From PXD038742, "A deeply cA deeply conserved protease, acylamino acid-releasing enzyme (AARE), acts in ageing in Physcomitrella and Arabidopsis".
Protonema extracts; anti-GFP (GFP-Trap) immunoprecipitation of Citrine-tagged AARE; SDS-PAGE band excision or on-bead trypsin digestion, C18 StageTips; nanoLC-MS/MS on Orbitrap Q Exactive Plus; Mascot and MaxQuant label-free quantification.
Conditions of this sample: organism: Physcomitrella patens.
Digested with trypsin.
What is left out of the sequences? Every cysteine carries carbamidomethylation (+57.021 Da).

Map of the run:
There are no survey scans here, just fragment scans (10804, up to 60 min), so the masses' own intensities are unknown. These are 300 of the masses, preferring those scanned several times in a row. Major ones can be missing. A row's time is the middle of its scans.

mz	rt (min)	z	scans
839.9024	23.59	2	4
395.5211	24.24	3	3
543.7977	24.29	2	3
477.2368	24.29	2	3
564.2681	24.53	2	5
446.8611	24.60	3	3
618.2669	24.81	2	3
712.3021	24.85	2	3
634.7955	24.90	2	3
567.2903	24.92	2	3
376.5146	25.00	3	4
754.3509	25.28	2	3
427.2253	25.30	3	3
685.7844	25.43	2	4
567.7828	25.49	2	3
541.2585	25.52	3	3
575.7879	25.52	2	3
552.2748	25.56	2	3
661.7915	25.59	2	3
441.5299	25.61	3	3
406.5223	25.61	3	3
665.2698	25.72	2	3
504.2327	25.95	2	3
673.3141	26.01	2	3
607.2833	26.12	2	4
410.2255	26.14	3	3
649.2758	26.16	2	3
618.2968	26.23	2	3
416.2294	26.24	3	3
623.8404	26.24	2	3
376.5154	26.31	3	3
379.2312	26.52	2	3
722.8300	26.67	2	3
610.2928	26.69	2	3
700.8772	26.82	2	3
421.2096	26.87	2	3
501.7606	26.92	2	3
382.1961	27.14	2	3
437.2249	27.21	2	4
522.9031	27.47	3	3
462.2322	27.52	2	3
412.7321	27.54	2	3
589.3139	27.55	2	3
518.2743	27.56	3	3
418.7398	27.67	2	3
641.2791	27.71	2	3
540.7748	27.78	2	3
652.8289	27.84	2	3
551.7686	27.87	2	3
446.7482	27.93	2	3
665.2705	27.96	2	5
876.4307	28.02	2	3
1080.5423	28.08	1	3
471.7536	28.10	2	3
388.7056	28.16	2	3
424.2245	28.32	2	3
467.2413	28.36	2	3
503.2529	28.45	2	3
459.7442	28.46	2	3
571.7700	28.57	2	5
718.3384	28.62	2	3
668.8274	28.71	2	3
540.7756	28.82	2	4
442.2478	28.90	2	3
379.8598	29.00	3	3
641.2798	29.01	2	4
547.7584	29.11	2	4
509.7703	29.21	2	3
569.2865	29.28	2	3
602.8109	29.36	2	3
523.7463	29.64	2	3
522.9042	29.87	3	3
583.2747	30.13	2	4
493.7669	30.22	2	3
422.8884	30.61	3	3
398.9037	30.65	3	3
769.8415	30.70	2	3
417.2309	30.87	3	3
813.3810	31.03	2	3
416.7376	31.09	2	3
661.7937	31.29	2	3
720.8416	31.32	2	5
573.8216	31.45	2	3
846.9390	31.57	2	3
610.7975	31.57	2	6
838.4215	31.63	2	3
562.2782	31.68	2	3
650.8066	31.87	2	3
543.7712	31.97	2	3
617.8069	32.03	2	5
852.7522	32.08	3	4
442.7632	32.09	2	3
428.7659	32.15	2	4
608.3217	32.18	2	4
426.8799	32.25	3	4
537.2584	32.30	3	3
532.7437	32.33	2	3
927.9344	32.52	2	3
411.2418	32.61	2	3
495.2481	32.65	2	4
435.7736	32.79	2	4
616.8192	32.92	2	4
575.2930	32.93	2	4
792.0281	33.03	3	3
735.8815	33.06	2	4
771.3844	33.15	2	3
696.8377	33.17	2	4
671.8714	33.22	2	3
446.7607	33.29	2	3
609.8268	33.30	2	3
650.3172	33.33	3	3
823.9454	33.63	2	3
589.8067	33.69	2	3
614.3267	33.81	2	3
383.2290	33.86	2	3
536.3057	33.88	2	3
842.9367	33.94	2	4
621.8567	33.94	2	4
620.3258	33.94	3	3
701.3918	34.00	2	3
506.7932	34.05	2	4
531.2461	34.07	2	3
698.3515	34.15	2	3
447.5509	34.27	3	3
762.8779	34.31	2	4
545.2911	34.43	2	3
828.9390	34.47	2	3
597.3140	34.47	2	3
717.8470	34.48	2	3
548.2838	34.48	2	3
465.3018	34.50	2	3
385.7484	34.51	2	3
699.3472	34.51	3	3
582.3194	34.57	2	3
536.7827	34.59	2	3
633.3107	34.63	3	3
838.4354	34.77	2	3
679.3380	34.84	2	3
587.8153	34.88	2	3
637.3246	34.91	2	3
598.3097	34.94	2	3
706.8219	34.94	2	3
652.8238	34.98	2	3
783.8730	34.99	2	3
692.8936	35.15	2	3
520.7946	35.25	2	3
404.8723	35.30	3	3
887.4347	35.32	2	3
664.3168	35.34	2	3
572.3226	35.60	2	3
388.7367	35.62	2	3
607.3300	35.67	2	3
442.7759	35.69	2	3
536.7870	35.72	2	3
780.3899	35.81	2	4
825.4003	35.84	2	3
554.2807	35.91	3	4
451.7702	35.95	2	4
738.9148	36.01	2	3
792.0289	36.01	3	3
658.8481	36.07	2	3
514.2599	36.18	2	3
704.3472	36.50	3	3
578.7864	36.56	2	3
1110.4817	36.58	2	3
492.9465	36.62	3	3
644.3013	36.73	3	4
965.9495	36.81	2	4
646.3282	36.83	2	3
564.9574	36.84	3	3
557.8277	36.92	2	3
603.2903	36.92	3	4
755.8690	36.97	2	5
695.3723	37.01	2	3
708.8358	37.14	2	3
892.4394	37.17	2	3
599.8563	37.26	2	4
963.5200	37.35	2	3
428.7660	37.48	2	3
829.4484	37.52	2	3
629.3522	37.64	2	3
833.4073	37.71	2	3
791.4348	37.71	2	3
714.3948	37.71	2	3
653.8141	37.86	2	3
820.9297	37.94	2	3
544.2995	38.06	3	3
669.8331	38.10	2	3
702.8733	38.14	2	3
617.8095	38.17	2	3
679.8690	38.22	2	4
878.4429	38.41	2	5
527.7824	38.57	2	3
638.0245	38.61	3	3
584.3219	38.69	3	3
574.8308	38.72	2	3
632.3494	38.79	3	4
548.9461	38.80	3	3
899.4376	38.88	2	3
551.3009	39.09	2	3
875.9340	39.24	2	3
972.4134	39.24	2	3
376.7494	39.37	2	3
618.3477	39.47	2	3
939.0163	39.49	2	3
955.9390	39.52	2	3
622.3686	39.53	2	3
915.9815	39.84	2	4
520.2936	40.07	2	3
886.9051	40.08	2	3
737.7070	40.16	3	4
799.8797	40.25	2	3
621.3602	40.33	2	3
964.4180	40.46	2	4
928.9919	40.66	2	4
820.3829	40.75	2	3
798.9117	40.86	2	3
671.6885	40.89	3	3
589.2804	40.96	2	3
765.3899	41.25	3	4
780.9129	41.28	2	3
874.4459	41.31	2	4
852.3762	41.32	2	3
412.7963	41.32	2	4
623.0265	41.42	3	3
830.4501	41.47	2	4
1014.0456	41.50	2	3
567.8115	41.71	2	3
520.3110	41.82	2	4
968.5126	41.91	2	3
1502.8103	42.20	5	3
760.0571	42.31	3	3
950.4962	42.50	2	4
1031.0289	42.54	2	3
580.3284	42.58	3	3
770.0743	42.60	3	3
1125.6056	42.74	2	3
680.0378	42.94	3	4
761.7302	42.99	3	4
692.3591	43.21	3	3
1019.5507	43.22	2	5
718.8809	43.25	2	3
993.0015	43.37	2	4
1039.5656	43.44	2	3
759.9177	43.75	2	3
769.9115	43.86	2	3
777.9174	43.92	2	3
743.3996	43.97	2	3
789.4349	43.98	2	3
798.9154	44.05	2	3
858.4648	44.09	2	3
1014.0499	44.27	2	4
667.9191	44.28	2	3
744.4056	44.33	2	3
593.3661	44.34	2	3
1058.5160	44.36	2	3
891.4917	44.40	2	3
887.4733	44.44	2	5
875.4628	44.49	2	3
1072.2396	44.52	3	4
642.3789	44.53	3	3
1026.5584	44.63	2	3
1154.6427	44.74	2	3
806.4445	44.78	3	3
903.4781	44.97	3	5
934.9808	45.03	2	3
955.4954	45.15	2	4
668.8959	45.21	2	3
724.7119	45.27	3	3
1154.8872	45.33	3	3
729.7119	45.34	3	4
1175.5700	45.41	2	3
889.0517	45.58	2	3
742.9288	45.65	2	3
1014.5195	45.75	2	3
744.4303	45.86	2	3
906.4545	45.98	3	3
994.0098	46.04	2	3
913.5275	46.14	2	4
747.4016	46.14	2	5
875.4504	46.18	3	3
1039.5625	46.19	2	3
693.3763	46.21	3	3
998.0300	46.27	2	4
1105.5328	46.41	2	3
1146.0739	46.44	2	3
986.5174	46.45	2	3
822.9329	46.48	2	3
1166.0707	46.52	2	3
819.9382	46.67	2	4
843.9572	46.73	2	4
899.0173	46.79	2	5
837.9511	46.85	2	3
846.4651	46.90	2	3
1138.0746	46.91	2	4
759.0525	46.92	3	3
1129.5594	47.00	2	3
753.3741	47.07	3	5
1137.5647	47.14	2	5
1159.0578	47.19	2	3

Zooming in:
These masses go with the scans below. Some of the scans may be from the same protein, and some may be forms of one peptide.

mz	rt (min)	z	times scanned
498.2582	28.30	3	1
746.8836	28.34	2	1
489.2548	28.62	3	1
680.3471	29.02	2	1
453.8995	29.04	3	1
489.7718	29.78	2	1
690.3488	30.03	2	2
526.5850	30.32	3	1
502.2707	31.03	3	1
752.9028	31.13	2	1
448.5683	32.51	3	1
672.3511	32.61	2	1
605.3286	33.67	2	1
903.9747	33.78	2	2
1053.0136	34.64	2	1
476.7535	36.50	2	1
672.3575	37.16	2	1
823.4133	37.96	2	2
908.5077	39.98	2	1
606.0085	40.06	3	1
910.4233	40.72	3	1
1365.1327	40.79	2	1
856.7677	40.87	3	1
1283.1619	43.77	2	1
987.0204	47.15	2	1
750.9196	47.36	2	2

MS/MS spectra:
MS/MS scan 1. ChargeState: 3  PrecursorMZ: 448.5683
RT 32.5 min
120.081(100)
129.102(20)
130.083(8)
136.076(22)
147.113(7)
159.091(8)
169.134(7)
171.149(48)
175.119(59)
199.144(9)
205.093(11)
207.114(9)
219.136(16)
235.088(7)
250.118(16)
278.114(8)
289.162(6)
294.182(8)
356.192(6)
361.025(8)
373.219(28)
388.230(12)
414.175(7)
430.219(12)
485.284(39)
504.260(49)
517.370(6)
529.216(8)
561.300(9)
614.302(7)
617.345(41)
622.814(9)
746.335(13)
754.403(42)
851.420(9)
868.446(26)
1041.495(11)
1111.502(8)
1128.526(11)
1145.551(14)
Match: VVNYNHIMPTR [99%]
Peak identities: imm. Y (136.076); a2 (171.149); y1 (175.119); b2 (199.144); int. NY-CO (250.118); int. NY (278.114); y3-NH3 (356.192); y3 (373.219); y4 (504.260); int. NYNH (529.216); y10-NH3++ (614.302); y5 (617.345); y10++ (622.814); y6 (754.403); y7-NH3 (851.420); y7 (868.446); y9-NH3 (1128.526); y9 (1145.551)

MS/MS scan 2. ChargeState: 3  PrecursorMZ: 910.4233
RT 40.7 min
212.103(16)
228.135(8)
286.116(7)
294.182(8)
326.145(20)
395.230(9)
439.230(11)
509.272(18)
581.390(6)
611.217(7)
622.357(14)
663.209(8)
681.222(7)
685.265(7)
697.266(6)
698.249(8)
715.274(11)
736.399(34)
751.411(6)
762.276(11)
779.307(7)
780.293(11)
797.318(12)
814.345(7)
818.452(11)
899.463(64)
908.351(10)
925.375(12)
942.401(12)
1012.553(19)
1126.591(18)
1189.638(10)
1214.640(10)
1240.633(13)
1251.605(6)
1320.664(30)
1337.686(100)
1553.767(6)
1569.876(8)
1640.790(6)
Match: NGNNNNSVQFSSEPNNLYNLNTFK [99%]
Peak identities: int. PN (212.103); int. VQ (228.135); b3 (286.116); y2 (294.182); int. PNN (326.145); y3 (395.230); int. PNNL (439.230); y4 (509.272); b6-NH3 (611.217); y5 (622.357); b7-H2O (697.266); b7-NH3 (698.249); b7 (715.274); y6 (736.399); b8-NH3 (797.318); b8 (814.345); y7 (899.463); b9-NH3 (925.375); b9 (942.401); y8 (1012.553); y9 (1126.591); y10 (1240.633); y11-NH3 (1320.664); y11 (1337.686); y13 (1553.767); y14 (1640.790)

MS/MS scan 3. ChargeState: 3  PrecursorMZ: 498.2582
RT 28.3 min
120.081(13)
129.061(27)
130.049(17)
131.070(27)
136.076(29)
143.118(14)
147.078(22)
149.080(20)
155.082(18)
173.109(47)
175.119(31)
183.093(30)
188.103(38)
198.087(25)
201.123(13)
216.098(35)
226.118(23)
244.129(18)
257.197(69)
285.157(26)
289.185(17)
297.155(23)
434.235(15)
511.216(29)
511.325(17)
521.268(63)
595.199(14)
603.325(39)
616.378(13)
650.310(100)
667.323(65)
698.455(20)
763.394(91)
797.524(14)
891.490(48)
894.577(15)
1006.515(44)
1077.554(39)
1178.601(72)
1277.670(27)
Match: NTVTADKLESTASR [99%]
Peak identities: y1 (175.119); a2 (188.103); b2-H2O (198.087); int. TV (201.123); b2 (216.098); int. DK (244.129); b3-H2O (297.155); y4 (434.235); y5 (521.268); y6 (650.310); y7 (763.394); y8 (891.490); y9 (1006.515); y10 (1077.554); y11 (1178.601); y12 (1277.670)

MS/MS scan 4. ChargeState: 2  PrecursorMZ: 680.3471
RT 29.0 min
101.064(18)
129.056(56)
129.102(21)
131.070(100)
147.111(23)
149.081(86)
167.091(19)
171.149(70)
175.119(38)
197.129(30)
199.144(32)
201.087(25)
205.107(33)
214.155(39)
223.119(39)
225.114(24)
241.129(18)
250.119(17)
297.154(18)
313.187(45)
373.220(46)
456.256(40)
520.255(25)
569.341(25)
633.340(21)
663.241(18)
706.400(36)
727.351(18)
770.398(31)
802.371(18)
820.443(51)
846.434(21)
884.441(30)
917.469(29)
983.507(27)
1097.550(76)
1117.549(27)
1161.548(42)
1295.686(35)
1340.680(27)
Compared with scan 1, the neutral mass is about 16.00 Da heavier. Shared peaks include that scan's b2, y1 and y3. Shifted by that mass: that scan's y4 to 520.255, y5 to 633.340, y6 to 770.398, y7 to 884.441, y9 to 1161.548.
Match: VVNYNHIM[Oxidation]PTR [99%]
Peak identities: a2 (171.149); y1 (175.119); b2 (199.144); b3 (313.187); y3 (373.220); y4-CH4SO (456.256); y4 (520.255); y5-CH4SO (569.341); y5 (633.340); y6-CH4SO (706.400); b6 (727.351); y6 (770.398); y7-CH4SO (820.443); y7 (884.441); y8-CH4SO (983.507); y9-CH4SO (1097.550); y9 (1161.548)

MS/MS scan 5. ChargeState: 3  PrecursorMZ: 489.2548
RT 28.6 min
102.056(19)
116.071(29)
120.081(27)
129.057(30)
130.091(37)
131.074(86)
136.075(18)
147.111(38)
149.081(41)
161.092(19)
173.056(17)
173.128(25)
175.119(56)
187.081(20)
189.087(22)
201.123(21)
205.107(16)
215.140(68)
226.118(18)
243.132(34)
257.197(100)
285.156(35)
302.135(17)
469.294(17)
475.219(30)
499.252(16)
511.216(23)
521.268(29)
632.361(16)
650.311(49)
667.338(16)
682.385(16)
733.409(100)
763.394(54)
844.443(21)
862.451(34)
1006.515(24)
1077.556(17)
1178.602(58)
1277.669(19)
Match: STVTADKLESTASR [99%]
Peak identities: imm. E (102.056); a2 (161.092); y1 (175.119); b2 (189.087); y5 (521.268); y6 (650.311); y7 (763.394); y9 (1006.515); y10 (1077.556); y11 (1178.602); y12 (1277.669)

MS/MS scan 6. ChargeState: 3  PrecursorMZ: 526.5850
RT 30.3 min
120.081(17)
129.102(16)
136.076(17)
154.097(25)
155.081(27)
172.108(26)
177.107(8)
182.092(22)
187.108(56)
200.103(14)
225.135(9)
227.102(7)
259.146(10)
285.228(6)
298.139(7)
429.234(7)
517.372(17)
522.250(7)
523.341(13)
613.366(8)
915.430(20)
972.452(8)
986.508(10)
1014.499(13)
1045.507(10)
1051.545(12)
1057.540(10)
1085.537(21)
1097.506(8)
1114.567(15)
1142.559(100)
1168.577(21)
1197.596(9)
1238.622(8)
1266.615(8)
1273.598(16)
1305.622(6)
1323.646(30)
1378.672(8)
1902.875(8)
Match: no confident match

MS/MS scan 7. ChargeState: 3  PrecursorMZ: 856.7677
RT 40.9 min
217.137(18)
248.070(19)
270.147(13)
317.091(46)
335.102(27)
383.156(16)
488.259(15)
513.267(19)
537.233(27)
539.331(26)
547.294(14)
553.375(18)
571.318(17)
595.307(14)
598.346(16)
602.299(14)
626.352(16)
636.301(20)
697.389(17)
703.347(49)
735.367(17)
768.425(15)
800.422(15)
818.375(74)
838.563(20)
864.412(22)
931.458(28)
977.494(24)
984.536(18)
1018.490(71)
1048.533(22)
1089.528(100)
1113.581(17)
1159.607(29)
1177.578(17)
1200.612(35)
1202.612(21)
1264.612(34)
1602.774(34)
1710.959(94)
Match: AAQELLAAPTPDSTIASLDTNGQQR [99%]
Peak identities: int. APT (270.147); b4-NH3 (383.156); y4 (488.259); b5 (513.267); y5 (602.299); b6 (626.352); b7 (697.389); y6 (703.347); b8 (768.425); y7 (818.375); y8 (931.458); y9 (1018.490); y10 (1089.528); y11 (1202.612); y15 (1602.774)

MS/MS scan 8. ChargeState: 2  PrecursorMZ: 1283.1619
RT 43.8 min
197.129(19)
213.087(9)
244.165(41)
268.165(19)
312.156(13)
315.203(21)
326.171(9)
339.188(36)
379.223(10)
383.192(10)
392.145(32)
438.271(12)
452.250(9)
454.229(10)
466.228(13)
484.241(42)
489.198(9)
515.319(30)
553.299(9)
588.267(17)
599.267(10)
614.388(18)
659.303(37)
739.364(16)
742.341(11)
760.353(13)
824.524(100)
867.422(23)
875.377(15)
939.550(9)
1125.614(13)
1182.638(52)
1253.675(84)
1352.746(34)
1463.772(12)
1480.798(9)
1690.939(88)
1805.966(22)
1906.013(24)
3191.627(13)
Match: FEDPVATDPLQVAGGEDPIVSIAPK [99%]
Peak identities: int. PV (197.129); int. DP (213.087); y2 (244.165); int. PVA (268.165); int. DPV (312.156); y3 (315.203); int. DPL (326.171); int. DPVA (383.192); b3 (392.145); int. PLQV (438.271); int. DPLQ (454.229); int. PVATD (484.241); b4 (489.198); y5 (515.319); b5 (588.267); y6 (614.388); b6 (659.303); b7-H2O (742.341); b7 (760.353); y8 (824.524); b8 (875.377); y9 (939.550); y11 (1125.614); y12 (1182.638); y13 (1253.675); y14 (1352.746); y15-NH3 (1463.772); y15 (1480.798); y17 (1690.939); y18 (1805.966)

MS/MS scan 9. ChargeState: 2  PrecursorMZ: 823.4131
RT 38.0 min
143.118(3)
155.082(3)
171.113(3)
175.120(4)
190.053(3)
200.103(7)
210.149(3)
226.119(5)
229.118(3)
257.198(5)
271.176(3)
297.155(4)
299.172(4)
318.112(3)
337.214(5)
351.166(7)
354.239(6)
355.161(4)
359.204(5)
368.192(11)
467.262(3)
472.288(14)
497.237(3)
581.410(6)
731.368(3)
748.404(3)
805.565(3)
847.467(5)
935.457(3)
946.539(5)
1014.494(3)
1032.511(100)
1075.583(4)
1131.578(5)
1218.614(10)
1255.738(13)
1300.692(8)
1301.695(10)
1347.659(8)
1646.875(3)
Match: GAAVESVPGFSGDLPSR [99%]
Peak identities: int. AV-CO (143.118); int. PG (155.082); int. AV (171.113); y1 (175.120); b3 (200.103); int. VE (229.118); a4 (271.176); b4 (299.172); y3 (359.204); y4 (472.288); b6-H2O (497.237); y7 (731.368); y9 (935.457); y10-H2O (1014.494); y10 (1032.511); y11 (1131.578); y12 (1218.614); y13 (1347.659)

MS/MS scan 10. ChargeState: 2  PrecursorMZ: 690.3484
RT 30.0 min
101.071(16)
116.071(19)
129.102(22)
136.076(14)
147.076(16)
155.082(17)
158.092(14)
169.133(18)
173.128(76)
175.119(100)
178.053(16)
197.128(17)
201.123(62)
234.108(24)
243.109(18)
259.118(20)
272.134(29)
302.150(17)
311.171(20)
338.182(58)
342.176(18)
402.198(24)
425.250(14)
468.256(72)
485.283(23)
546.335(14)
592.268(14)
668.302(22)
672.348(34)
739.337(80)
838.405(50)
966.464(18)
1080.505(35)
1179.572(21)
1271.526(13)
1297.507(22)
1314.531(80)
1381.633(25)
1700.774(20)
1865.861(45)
Match: TVVNQVATNDYR [99%]
Peak identities: imm. Q (101.071); imm. Y (136.076); y1-NH3 (158.092); a2 (173.128); y1 (175.119); b2 (201.123); int. NQ (243.109); y2 (338.182); int. VNQ (342.176); y5 (668.302); y6 (739.337); y7 (838.405); y8 (966.464); y9 (1080.505); y10 (1179.572)

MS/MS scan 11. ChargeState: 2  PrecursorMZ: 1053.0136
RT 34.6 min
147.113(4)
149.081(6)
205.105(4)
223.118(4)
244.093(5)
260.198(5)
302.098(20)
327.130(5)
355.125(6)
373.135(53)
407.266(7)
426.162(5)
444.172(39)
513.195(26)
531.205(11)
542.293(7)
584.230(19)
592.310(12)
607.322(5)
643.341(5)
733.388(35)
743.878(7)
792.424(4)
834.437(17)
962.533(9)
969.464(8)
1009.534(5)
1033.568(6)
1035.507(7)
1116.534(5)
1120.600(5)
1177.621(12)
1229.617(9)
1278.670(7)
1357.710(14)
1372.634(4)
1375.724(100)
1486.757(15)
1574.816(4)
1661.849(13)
Match: [Acetyl]-SGDAASAQPTGSAKTPNDFLK [99%]
Peak identities: y1 (147.113); int. GDA (244.093); y2 (260.198); b3 (302.098); int. PND (327.130); b4-H2O (355.125); b4 (373.135); y3 (407.266); b5-H2O (426.162); b5 (444.172); b6-H2O (513.195); b6 (531.205); int. PTGSAK (542.293); b7-H2O (584.230); y6 (733.388); y14-NH3++ (743.878); y7 (834.437); y8 (962.533); y9 (1033.568); y10 (1120.600); y11 (1177.621); y12 (1278.670); y13-H2O (1357.710); b15 (1372.634); y13 (1375.724); y14-NH3 (1486.757); y15 (1574.816); y16 (1661.849)

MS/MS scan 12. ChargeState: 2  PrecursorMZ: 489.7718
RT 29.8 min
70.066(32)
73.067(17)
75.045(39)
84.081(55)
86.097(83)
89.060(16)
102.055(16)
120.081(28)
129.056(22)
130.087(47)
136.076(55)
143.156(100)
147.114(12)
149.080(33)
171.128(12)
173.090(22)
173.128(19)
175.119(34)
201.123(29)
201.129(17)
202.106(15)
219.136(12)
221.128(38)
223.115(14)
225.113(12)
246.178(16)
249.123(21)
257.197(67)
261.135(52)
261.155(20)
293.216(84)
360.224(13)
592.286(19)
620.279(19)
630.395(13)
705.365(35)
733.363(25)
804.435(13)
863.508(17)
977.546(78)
Match: DSNRFLVK [98%]
Peak identities: imm. K-NH3 (84.081); imm. L/I (86.097); imm. F (120.081); y1-NH3 (130.087); y1 (147.114); y2 (246.178); a5 (592.286); b5 (620.279); a6 (705.365); b6 (733.363); y7 (863.508)

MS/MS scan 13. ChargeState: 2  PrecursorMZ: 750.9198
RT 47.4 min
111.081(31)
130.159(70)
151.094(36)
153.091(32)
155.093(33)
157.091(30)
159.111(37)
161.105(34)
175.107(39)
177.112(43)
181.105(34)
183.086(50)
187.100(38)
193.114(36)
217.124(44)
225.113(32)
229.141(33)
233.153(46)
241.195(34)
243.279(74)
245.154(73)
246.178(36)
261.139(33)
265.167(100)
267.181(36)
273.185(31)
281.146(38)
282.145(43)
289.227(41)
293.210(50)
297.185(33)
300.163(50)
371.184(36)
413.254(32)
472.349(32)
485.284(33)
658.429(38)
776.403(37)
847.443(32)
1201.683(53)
Match: [Acetyl]-ASVSDDLIWLLVK [90%]
Peak identities: y2 (246.178); b3-H2O (282.145); y4 (472.349); y5 (658.429); y10 (1201.683)

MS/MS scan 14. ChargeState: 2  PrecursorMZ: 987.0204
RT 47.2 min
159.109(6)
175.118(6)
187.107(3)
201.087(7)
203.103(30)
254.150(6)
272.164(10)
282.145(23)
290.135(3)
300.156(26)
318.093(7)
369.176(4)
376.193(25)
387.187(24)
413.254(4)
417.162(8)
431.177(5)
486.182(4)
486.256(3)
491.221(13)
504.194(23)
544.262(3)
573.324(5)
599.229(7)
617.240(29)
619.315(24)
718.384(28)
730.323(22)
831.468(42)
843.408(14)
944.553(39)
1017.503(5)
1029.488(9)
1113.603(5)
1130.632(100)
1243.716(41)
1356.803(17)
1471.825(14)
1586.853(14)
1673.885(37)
Relative to scan 13, this peptide measures about 472.20 Da heavier. Moved by the same mass: scan 13's y2 to 718.384 (y6 here), y4 to 944.553 (y8 here), y5 to 1130.632 (y9 here), y10 to 1673.885 (y14 here).
Match: [Acetyl]-ASVSDDLIWLLVKDSNR [99%]
Peak identities: y1 (175.118); int. SV (187.107); b2 (201.087); a3 (272.164); b3-H2O (282.145); b3 (300.156); int. SDD (318.093); b4-H2O (369.176); y3 (376.193); b4 (387.187); int. LIW (413.254); int. VSDD (417.162); int. SDDL (431.177); y4 (491.221); b6-H2O (599.229); b6 (617.240); y5 (619.315); y6 (718.384); b7 (730.323); y7 (831.468); b8 (843.408); y8 (944.553); b9 (1029.488); y9-NH3 (1113.603); y9 (1130.632); y10 (1243.716); y11 (1356.803); y12 (1471.825); y13 (1586.853); y14 (1673.885)

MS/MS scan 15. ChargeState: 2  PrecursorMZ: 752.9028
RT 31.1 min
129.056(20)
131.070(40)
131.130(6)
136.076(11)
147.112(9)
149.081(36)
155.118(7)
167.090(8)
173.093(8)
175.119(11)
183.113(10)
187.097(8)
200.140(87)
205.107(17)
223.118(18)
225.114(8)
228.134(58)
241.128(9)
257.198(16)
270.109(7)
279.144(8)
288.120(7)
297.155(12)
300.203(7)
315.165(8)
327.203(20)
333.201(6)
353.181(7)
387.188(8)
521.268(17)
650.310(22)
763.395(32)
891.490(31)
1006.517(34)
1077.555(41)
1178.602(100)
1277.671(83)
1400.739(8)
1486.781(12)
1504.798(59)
Match: NIVTADKLESTASR [99%]
Peak identities: int. TA (173.093); y1 (175.119); a2 (200.140); b2 (228.134); int. TAD-H2O (270.109); int. TAD (288.120); int. ADK (315.165); b3 (327.203); int. VTAD (387.188); y5 (521.268); y6 (650.310); y7 (763.395); y8 (891.490); y9 (1006.517); y10 (1077.555); y11 (1178.602); y12 (1277.671); parent (1504.798)

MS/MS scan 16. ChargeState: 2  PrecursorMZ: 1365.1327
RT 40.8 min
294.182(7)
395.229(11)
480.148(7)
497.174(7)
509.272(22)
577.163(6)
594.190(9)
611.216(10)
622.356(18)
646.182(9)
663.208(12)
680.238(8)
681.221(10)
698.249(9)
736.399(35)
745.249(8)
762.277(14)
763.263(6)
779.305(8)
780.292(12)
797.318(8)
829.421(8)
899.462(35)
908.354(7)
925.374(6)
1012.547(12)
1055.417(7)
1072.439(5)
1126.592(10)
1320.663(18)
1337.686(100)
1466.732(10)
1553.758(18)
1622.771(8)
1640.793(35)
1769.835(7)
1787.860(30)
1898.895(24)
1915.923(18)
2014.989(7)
The same neutral mass as scan 2, in a different charge state and at about the same time. Recurring here: scan 2's y5, y6, y7, y8, y9, y11, y13 and y14.
Match: NGNNNNSVQFSSEPNNLYNLNTFK [99%]
Peak identities: y2 (294.182); y3 (395.229); b5-NH3 (497.174); y4 (509.272); b6-NH3 (611.216); y5 (622.356); b7-NH3 (698.249); y6 (736.399); b8-NH3 (797.318); y7 (899.462); b9-NH3 (925.374); y8 (1012.547); b10-NH3 (1072.439); y9 (1126.592); y11-NH3 (1320.663); y11 (1337.686); y12 (1466.732); y13 (1553.758); y14-H2O (1622.771); y14 (1640.793); y15-H2O (1769.835); y15 (1787.860); y16-NH3 (1898.895); y16 (1915.923); y17 (2014.989)

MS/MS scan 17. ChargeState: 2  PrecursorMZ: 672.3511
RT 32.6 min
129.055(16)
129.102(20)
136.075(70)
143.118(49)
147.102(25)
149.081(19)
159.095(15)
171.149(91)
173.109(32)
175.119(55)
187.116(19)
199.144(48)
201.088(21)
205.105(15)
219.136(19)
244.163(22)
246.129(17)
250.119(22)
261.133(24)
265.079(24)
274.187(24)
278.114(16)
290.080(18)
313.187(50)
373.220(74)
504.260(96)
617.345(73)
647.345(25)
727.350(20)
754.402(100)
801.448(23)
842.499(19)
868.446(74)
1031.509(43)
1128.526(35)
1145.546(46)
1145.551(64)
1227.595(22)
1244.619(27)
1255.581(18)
The same neutral mass as scan 1, at another charge and at about the same time. Recurring here: scan 1's b2, y1, y3, y4, y5, y6, y7 and y9.
Match: VVNYNHIMPTR [99%]
Peak identities: imm. Y (136.075); a2 (171.149); y1 (175.119); b2 (199.144); int. NY-CO (250.119); int. NY (278.114); b3 (313.187); y3 (373.220); y4 (504.260); y5 (617.345); b6 (727.350); y6 (754.402); y7 (868.446); y8 (1031.509); y9-NH3 (1128.526); y9 (1145.551); y10-NH3 (1227.595); y10 (1244.619)

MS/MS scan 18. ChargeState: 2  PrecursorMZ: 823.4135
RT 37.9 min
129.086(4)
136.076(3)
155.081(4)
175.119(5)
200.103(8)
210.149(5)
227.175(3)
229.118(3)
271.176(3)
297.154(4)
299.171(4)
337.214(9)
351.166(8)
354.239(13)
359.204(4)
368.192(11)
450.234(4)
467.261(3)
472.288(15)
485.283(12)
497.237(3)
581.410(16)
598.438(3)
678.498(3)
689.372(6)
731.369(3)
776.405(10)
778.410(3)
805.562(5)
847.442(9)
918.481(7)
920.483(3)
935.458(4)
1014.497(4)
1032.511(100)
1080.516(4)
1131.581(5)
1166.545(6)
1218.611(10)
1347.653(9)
Same precursor as scan 9 and at about the same time. The peaks in common include scan 9's y3, y4, y7, y9, y10, y11, y12 and y13.
Match: GAAVESVPGFSGDLPSR [99%]
Peak identities: int. PG (155.081); y1 (175.119); b3 (200.103); int. VE (229.118); a4 (271.176); b4 (299.171); y3 (359.204); y4 (472.288); b6-H2O (497.237); y7 (731.369); y9 (935.458); y10-H2O (1014.497); y10 (1032.511); y11 (1131.581); y12 (1218.611); y13 (1347.653)

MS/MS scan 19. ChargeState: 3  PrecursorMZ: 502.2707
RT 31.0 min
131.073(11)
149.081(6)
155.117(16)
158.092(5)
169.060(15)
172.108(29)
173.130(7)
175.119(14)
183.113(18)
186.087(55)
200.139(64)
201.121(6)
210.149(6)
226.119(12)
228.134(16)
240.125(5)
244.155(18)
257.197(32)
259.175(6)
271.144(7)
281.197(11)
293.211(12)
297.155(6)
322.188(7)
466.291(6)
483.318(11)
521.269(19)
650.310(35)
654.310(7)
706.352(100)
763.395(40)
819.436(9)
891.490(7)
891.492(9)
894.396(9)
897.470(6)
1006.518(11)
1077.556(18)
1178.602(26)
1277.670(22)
Same neutral mass as scan 15, in a different charge state and at about the same time. The peaks in common include that scan's y5, y6, y7, y8, y9, y10, y11 and y12.
Match: NIVTADKLESTASR [99%]
Peak identities: y1-NH3 (158.092); y1 (175.119); a2 (200.139); b2 (228.134); y5 (521.269); y6 (650.310); y7 (763.395); y8 (891.490); y9 (1006.518); y10 (1077.556); y11 (1178.602); y12 (1277.670)

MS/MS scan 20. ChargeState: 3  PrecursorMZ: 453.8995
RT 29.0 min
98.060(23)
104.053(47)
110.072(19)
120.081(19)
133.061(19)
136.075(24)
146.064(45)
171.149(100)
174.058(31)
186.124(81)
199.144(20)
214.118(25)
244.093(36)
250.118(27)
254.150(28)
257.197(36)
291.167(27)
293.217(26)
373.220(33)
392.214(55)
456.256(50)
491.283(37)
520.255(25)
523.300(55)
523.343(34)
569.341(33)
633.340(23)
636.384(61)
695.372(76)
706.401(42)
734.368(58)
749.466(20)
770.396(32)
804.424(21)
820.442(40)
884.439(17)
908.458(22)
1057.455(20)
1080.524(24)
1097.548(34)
Same neutral mass as scan 4, in a different charge state and at about the same time. The peaks in common include that scan's b2, y3, y4, y5, y6 and y7.
Match: VVNYNHIM[Oxidation]PTR [99%]
Peak identities: imm. M (104.053); imm. H (110.072); imm. Y (136.075); a2 (171.149); b2 (199.144); y3 (373.220); y4-CH4SO (456.256); y4 (520.255); y5-CH4SO (569.341); y5 (633.340); y6-CH4SO (706.401); y6 (770.396); y7-CH4SO (820.442); y7 (884.439); y9-CH4SO (1097.548)

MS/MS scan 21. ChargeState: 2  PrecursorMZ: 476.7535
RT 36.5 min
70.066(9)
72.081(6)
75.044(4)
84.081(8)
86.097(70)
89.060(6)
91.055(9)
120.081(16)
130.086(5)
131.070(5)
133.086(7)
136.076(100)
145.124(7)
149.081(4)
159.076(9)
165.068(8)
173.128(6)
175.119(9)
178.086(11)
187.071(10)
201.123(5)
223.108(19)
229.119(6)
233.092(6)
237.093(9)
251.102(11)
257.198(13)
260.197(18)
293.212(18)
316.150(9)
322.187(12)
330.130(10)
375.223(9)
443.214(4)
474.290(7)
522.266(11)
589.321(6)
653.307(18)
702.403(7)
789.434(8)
Match: YSLDVDLK [99%]
Peak identities: imm. V (72.081); imm. K-NH3 (84.081); imm. L/I (86.097); y1-NH3 (130.086); imm. Y (136.076); int. SL-CO (173.128); int. SL (201.123); a2 (223.108); int. LD (229.119); b2-H2O (233.092); b2 (251.102); y2 (260.197); int. SLD (316.150); int. DVD (330.130); y3 (375.223); int. LDVD (443.214); y4 (474.290); y5 (589.321); y6 (702.403); y7 (789.434)

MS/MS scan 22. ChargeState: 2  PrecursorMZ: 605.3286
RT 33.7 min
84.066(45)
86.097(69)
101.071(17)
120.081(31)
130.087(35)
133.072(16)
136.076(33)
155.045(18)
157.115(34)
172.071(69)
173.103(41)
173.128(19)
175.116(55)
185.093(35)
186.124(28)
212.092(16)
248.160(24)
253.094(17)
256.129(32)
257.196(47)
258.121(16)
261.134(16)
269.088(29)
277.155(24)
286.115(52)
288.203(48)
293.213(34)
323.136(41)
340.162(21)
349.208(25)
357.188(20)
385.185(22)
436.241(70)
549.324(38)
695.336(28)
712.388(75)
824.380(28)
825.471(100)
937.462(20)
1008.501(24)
Match: GNNVLYISTTK [99%]
Peak identities: imm. L/I (86.097); y1-NH3 (130.087); imm. Y (136.076); b2-NH3 (155.045); b2 (172.071); y2 (248.160); a3 (258.121); b3-NH3 (269.088); int. LY (277.155); b3 (286.115); y3 (349.208); a4 (357.188); b4 (385.185); y4 (436.241); y5 (549.324); y6 (712.388); y7 (825.471)

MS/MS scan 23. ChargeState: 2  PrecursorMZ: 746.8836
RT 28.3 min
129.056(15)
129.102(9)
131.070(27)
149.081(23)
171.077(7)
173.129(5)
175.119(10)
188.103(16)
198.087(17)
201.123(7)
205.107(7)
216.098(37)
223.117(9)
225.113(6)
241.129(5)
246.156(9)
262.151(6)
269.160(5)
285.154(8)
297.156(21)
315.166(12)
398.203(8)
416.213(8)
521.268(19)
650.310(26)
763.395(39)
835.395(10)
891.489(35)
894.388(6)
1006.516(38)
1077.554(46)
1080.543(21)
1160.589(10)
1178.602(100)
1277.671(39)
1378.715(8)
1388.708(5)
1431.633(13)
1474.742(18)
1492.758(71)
The same neutral mass as scan 3, in a different charge state and at about the same time. The peaks in common include that scan's y5, y6, y7, y8, y9, y10, y11 and y12.
Match: NTVTADKLESTASR [99%]
Peak identities: int. TV-CO (173.129); y1 (175.119); a2 (188.103); b2-H2O (198.087); int. TV (201.123); b2 (216.098); y2 (262.151); b3-H2O (297.156); b3 (315.166); b4-H2O (398.203); b4 (416.213); y5 (521.268); y6 (650.310); y7 (763.395); y8 (891.489); y9 (1006.516); y10 (1077.554); b11 (1160.589); y11 (1178.602); y12 (1277.671); y13 (1378.715); parent (1492.758)

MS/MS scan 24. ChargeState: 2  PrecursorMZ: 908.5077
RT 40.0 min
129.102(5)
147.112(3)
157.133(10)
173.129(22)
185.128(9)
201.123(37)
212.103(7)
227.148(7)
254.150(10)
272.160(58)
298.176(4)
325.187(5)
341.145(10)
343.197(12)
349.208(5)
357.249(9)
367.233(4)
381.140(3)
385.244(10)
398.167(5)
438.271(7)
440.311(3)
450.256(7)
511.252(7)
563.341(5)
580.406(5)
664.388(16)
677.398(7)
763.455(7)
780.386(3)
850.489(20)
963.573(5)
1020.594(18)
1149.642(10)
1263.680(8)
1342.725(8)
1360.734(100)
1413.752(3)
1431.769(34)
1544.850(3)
Match: TVAIAPNEGLSVTLTTTK [99%]
Peak identities: y1-H2O (129.102); y1 (147.112); int. AI-CO (157.133); a2 (173.129); int. AI (185.128); b2 (201.123); int. PN (212.103); b3-H2O (254.150); b3 (272.160); int. PNE (341.145); y3 (349.208); a4 (357.249); b4-H2O (367.233); b4 (385.244); int. PNEG (398.167); b5-H2O (438.271); y4 (450.256); int. PNEGL (511.252); y5 (563.341); y6 (664.388); y7 (763.455); y8 (850.489); y9 (963.573); y10 (1020.594); y11 (1149.642); y12 (1263.680); y13-H2O (1342.725); y13 (1360.734); y14-H2O (1413.752); y14 (1431.769); y15 (1544.850)

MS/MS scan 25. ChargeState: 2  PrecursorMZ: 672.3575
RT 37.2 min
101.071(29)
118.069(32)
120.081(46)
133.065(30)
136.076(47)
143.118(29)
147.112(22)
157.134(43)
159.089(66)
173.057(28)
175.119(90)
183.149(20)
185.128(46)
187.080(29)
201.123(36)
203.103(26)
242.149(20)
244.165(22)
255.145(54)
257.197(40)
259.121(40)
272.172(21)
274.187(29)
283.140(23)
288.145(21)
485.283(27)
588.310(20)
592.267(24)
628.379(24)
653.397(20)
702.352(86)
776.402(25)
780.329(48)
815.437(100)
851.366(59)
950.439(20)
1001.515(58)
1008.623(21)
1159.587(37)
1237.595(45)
Match: IAGTWLNNAEVR [99%]
Peak identities: a2 (157.134); y1 (175.119); b2 (185.128); b3 (242.149); y2 (274.187); y5 (588.310); y6 (702.352); y7 (815.437); y8 (1001.515); y10 (1159.587)

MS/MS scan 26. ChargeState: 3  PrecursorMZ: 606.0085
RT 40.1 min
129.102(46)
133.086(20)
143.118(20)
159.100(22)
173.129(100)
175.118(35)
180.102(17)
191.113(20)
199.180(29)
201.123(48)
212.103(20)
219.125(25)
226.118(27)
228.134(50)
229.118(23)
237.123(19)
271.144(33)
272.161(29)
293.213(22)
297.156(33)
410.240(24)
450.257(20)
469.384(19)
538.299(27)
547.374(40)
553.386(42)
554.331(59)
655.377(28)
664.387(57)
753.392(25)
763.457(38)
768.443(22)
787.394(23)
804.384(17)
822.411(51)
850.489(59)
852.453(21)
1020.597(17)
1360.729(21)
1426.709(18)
The same neutral mass as scan 24, at another charge and at about the same time. Recurring here: that scan's b2, b3, y4, y6, y7, y8, y10 and y13.
Match: TVAIAPNEGLSVTLTTTK [90%]
Peak identities: y1-H2O (129.102); a2 (173.129); b2 (201.123); b3 (272.161); y4 (450.257); y6 (664.387); y7 (763.457); y8 (850.489); y10 (1020.597); y13 (1360.729)

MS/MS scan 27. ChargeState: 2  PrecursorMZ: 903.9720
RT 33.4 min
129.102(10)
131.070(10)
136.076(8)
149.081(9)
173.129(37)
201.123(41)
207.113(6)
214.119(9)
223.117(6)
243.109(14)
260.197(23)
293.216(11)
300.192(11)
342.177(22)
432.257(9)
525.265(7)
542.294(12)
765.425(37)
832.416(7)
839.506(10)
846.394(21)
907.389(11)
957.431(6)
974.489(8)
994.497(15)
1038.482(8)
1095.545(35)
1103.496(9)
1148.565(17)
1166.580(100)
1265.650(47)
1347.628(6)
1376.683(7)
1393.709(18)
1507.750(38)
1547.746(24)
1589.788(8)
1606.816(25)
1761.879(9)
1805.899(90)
Relative to scan 10, the neutral mass is about 427.25 Da heavier. The peaks in common include that scan's b2. Moved by the same mass: that scan's y2 to 765.425 (y6 here), y5 to 1095.545 (y9 here), y6 to 1166.580 (y10 here), y7 to 1265.650 (y11 here), y8 to 1393.709 (y12 here).
Match: TVVNQVATNDYRADLK [99%]
Peak identities: y1-H2O (129.102); imm. Y (136.076); a2 (173.129); b2 (201.123); int. VN (214.119); int. NQ (243.109); y2 (260.197); b3 (300.192); int. VNQ (342.177); b5-NH3 (525.265); b5 (542.294); y6 (765.425); y8 (994.497); y9 (1095.545); y10-H2O (1148.565); y10 (1166.580); y11 (1265.650); y12-NH3 (1376.683); y12 (1393.709); y13 (1507.750); b14 (1547.746); y14-NH3 (1589.788); y14 (1606.816)

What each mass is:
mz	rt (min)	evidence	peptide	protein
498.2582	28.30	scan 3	NTVTADKLESTASR	60S ribosomal protein L27 (A9TFR5)
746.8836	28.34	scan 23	NTVTADKLESTASR	60S ribosomal protein L27 (A9TFR5)
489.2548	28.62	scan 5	STVTADKLESTASR	a variant or close relative of 60S ribosomal protein L27 (A9TFR5)
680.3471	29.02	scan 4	VVNYNHIM[Oxidation]PTR	60S ribosomal protein L27 (A9TFR5)
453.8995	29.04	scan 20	VVNYNHIM[Oxidation]PTR	60S ribosomal protein L27 (A9TFR5)
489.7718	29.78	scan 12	DSNRFLVK	Ribosomal eL28/Mak16 domain-containing protein (A0A2K1J3W5)
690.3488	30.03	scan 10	TVVNQVATNDYR	Ribosomal eL28/Mak16 domain-containing protein (A0A2K1J3W5)
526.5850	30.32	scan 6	no label	-
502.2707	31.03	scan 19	NIVTADKLESTASR	a variant or close relative of 60S ribosomal protein L27 (A9TFR5)
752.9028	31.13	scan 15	NIVTADKLESTASR	a variant or close relative of 60S ribosomal protein L27 (A9TFR5)
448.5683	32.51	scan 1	VVNYNHIMPTR	60S ribosomal protein L27 (A9TFR5)
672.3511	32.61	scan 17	VVNYNHIMPTR	60S ribosomal protein L27 (A9TFR5)
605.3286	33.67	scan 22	GNNVLYISTTK	Sm domain-containing protein (A9RMX0)
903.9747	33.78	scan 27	TVVNQVATNDYRADLK	Ribosomal eL28/Mak16 domain-containing protein (A0A2K1J3W5)
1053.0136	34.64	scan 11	[Acetyl]-SGDAASAQPTGSAKTPNDFLK	a variant or close relative of Sm domain-containing protein (A9RMX0)
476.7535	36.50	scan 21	YSLDVDLK	60S ribosomal protein L27 (A9TFR5)
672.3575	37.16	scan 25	IAGTWLNNAEVR	Carboxypeptidase (A0A2K1K4G9)
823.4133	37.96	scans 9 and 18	GAAVESVPGFSGDLPSR	Carboxypeptidase (A0A2K1K4G9)
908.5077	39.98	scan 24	TVAIAPNEGLSVTLTTTK	Ribosomal eL28/Mak16 domain-containing protein (A0A2K1J3W5)
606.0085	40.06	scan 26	TVAIAPNEGLSVTLTTTK	Ribosomal eL28/Mak16 domain-containing protein (A0A2K1J3W5)
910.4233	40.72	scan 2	NGNNNNSVQFSSEPNNLYNLNTFK	Ribosomal eL28/Mak16 domain-containing protein (A0A2K1J3W5)
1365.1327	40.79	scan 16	NGNNNNSVQFSSEPNNLYNLNTFK	Ribosomal eL28/Mak16 domain-containing protein (A0A2K1J3W5)
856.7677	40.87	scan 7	AAQELLAAPTPDSTIASLDTNGQQR	Coiled-coil domain-containing protein 12 (A0A2K1IZB0)
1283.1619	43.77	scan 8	FEDPVATDPLQVAGGEDPIVSIAPK	Coiled-coil domain-containing protein 12 (A0A2K1IZB0)
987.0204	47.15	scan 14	[Acetyl]-ASVSDDLIWLLVKDSNR	Ribosomal eL28/Mak16 domain-containing protein (A0A2K1J3W5)
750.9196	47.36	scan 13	[Acetyl]-ASVSDDLIWLLVK	Ribosomal eL28/Mak16 domain-containing protein (A0A2K1J3W5)

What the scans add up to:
- Scans 1, 3, 4, 5, 15, 17, 19, 20, 21 and 23: 5 peptides of 60S ribosomal protein L27 (LOC112285876, A9TFR5, Physcomitrium patens) or of its close relatives.
- Scans 2, 10, 12, 13, 14, 16, 24, 26 and 27: 7 peptides of Ribosomal eL28/Mak16 domain-containing protein (LOC112294478, A0A2K1J3W5, Physcomitrium patens). These scans cover residues 2-22, 24-47, 56-73 and 99-114 of its 148 residues.
- Scans 7 and 8: 2 peptides of Coiled-coil domain-containing protein 12 (LOC112295744, A0A2K1IZB0, Physcomitrium patens). These scans cover residues 21-45 and 87-111 of its 158 residues.
- Scans 9, 18 and 25: 2 peptides of Carboxypeptidase (LOC112286393, A0A2K1K4G9, Physcomitrium patens). These scans cover residues 32-48 and 364-375 of its 503 residues.
- Scans 11 and 22: 2 peptides of Sm domain-containing protein (LOC112295052, A9RMX0, Physcomitrium patens) or of its close relatives.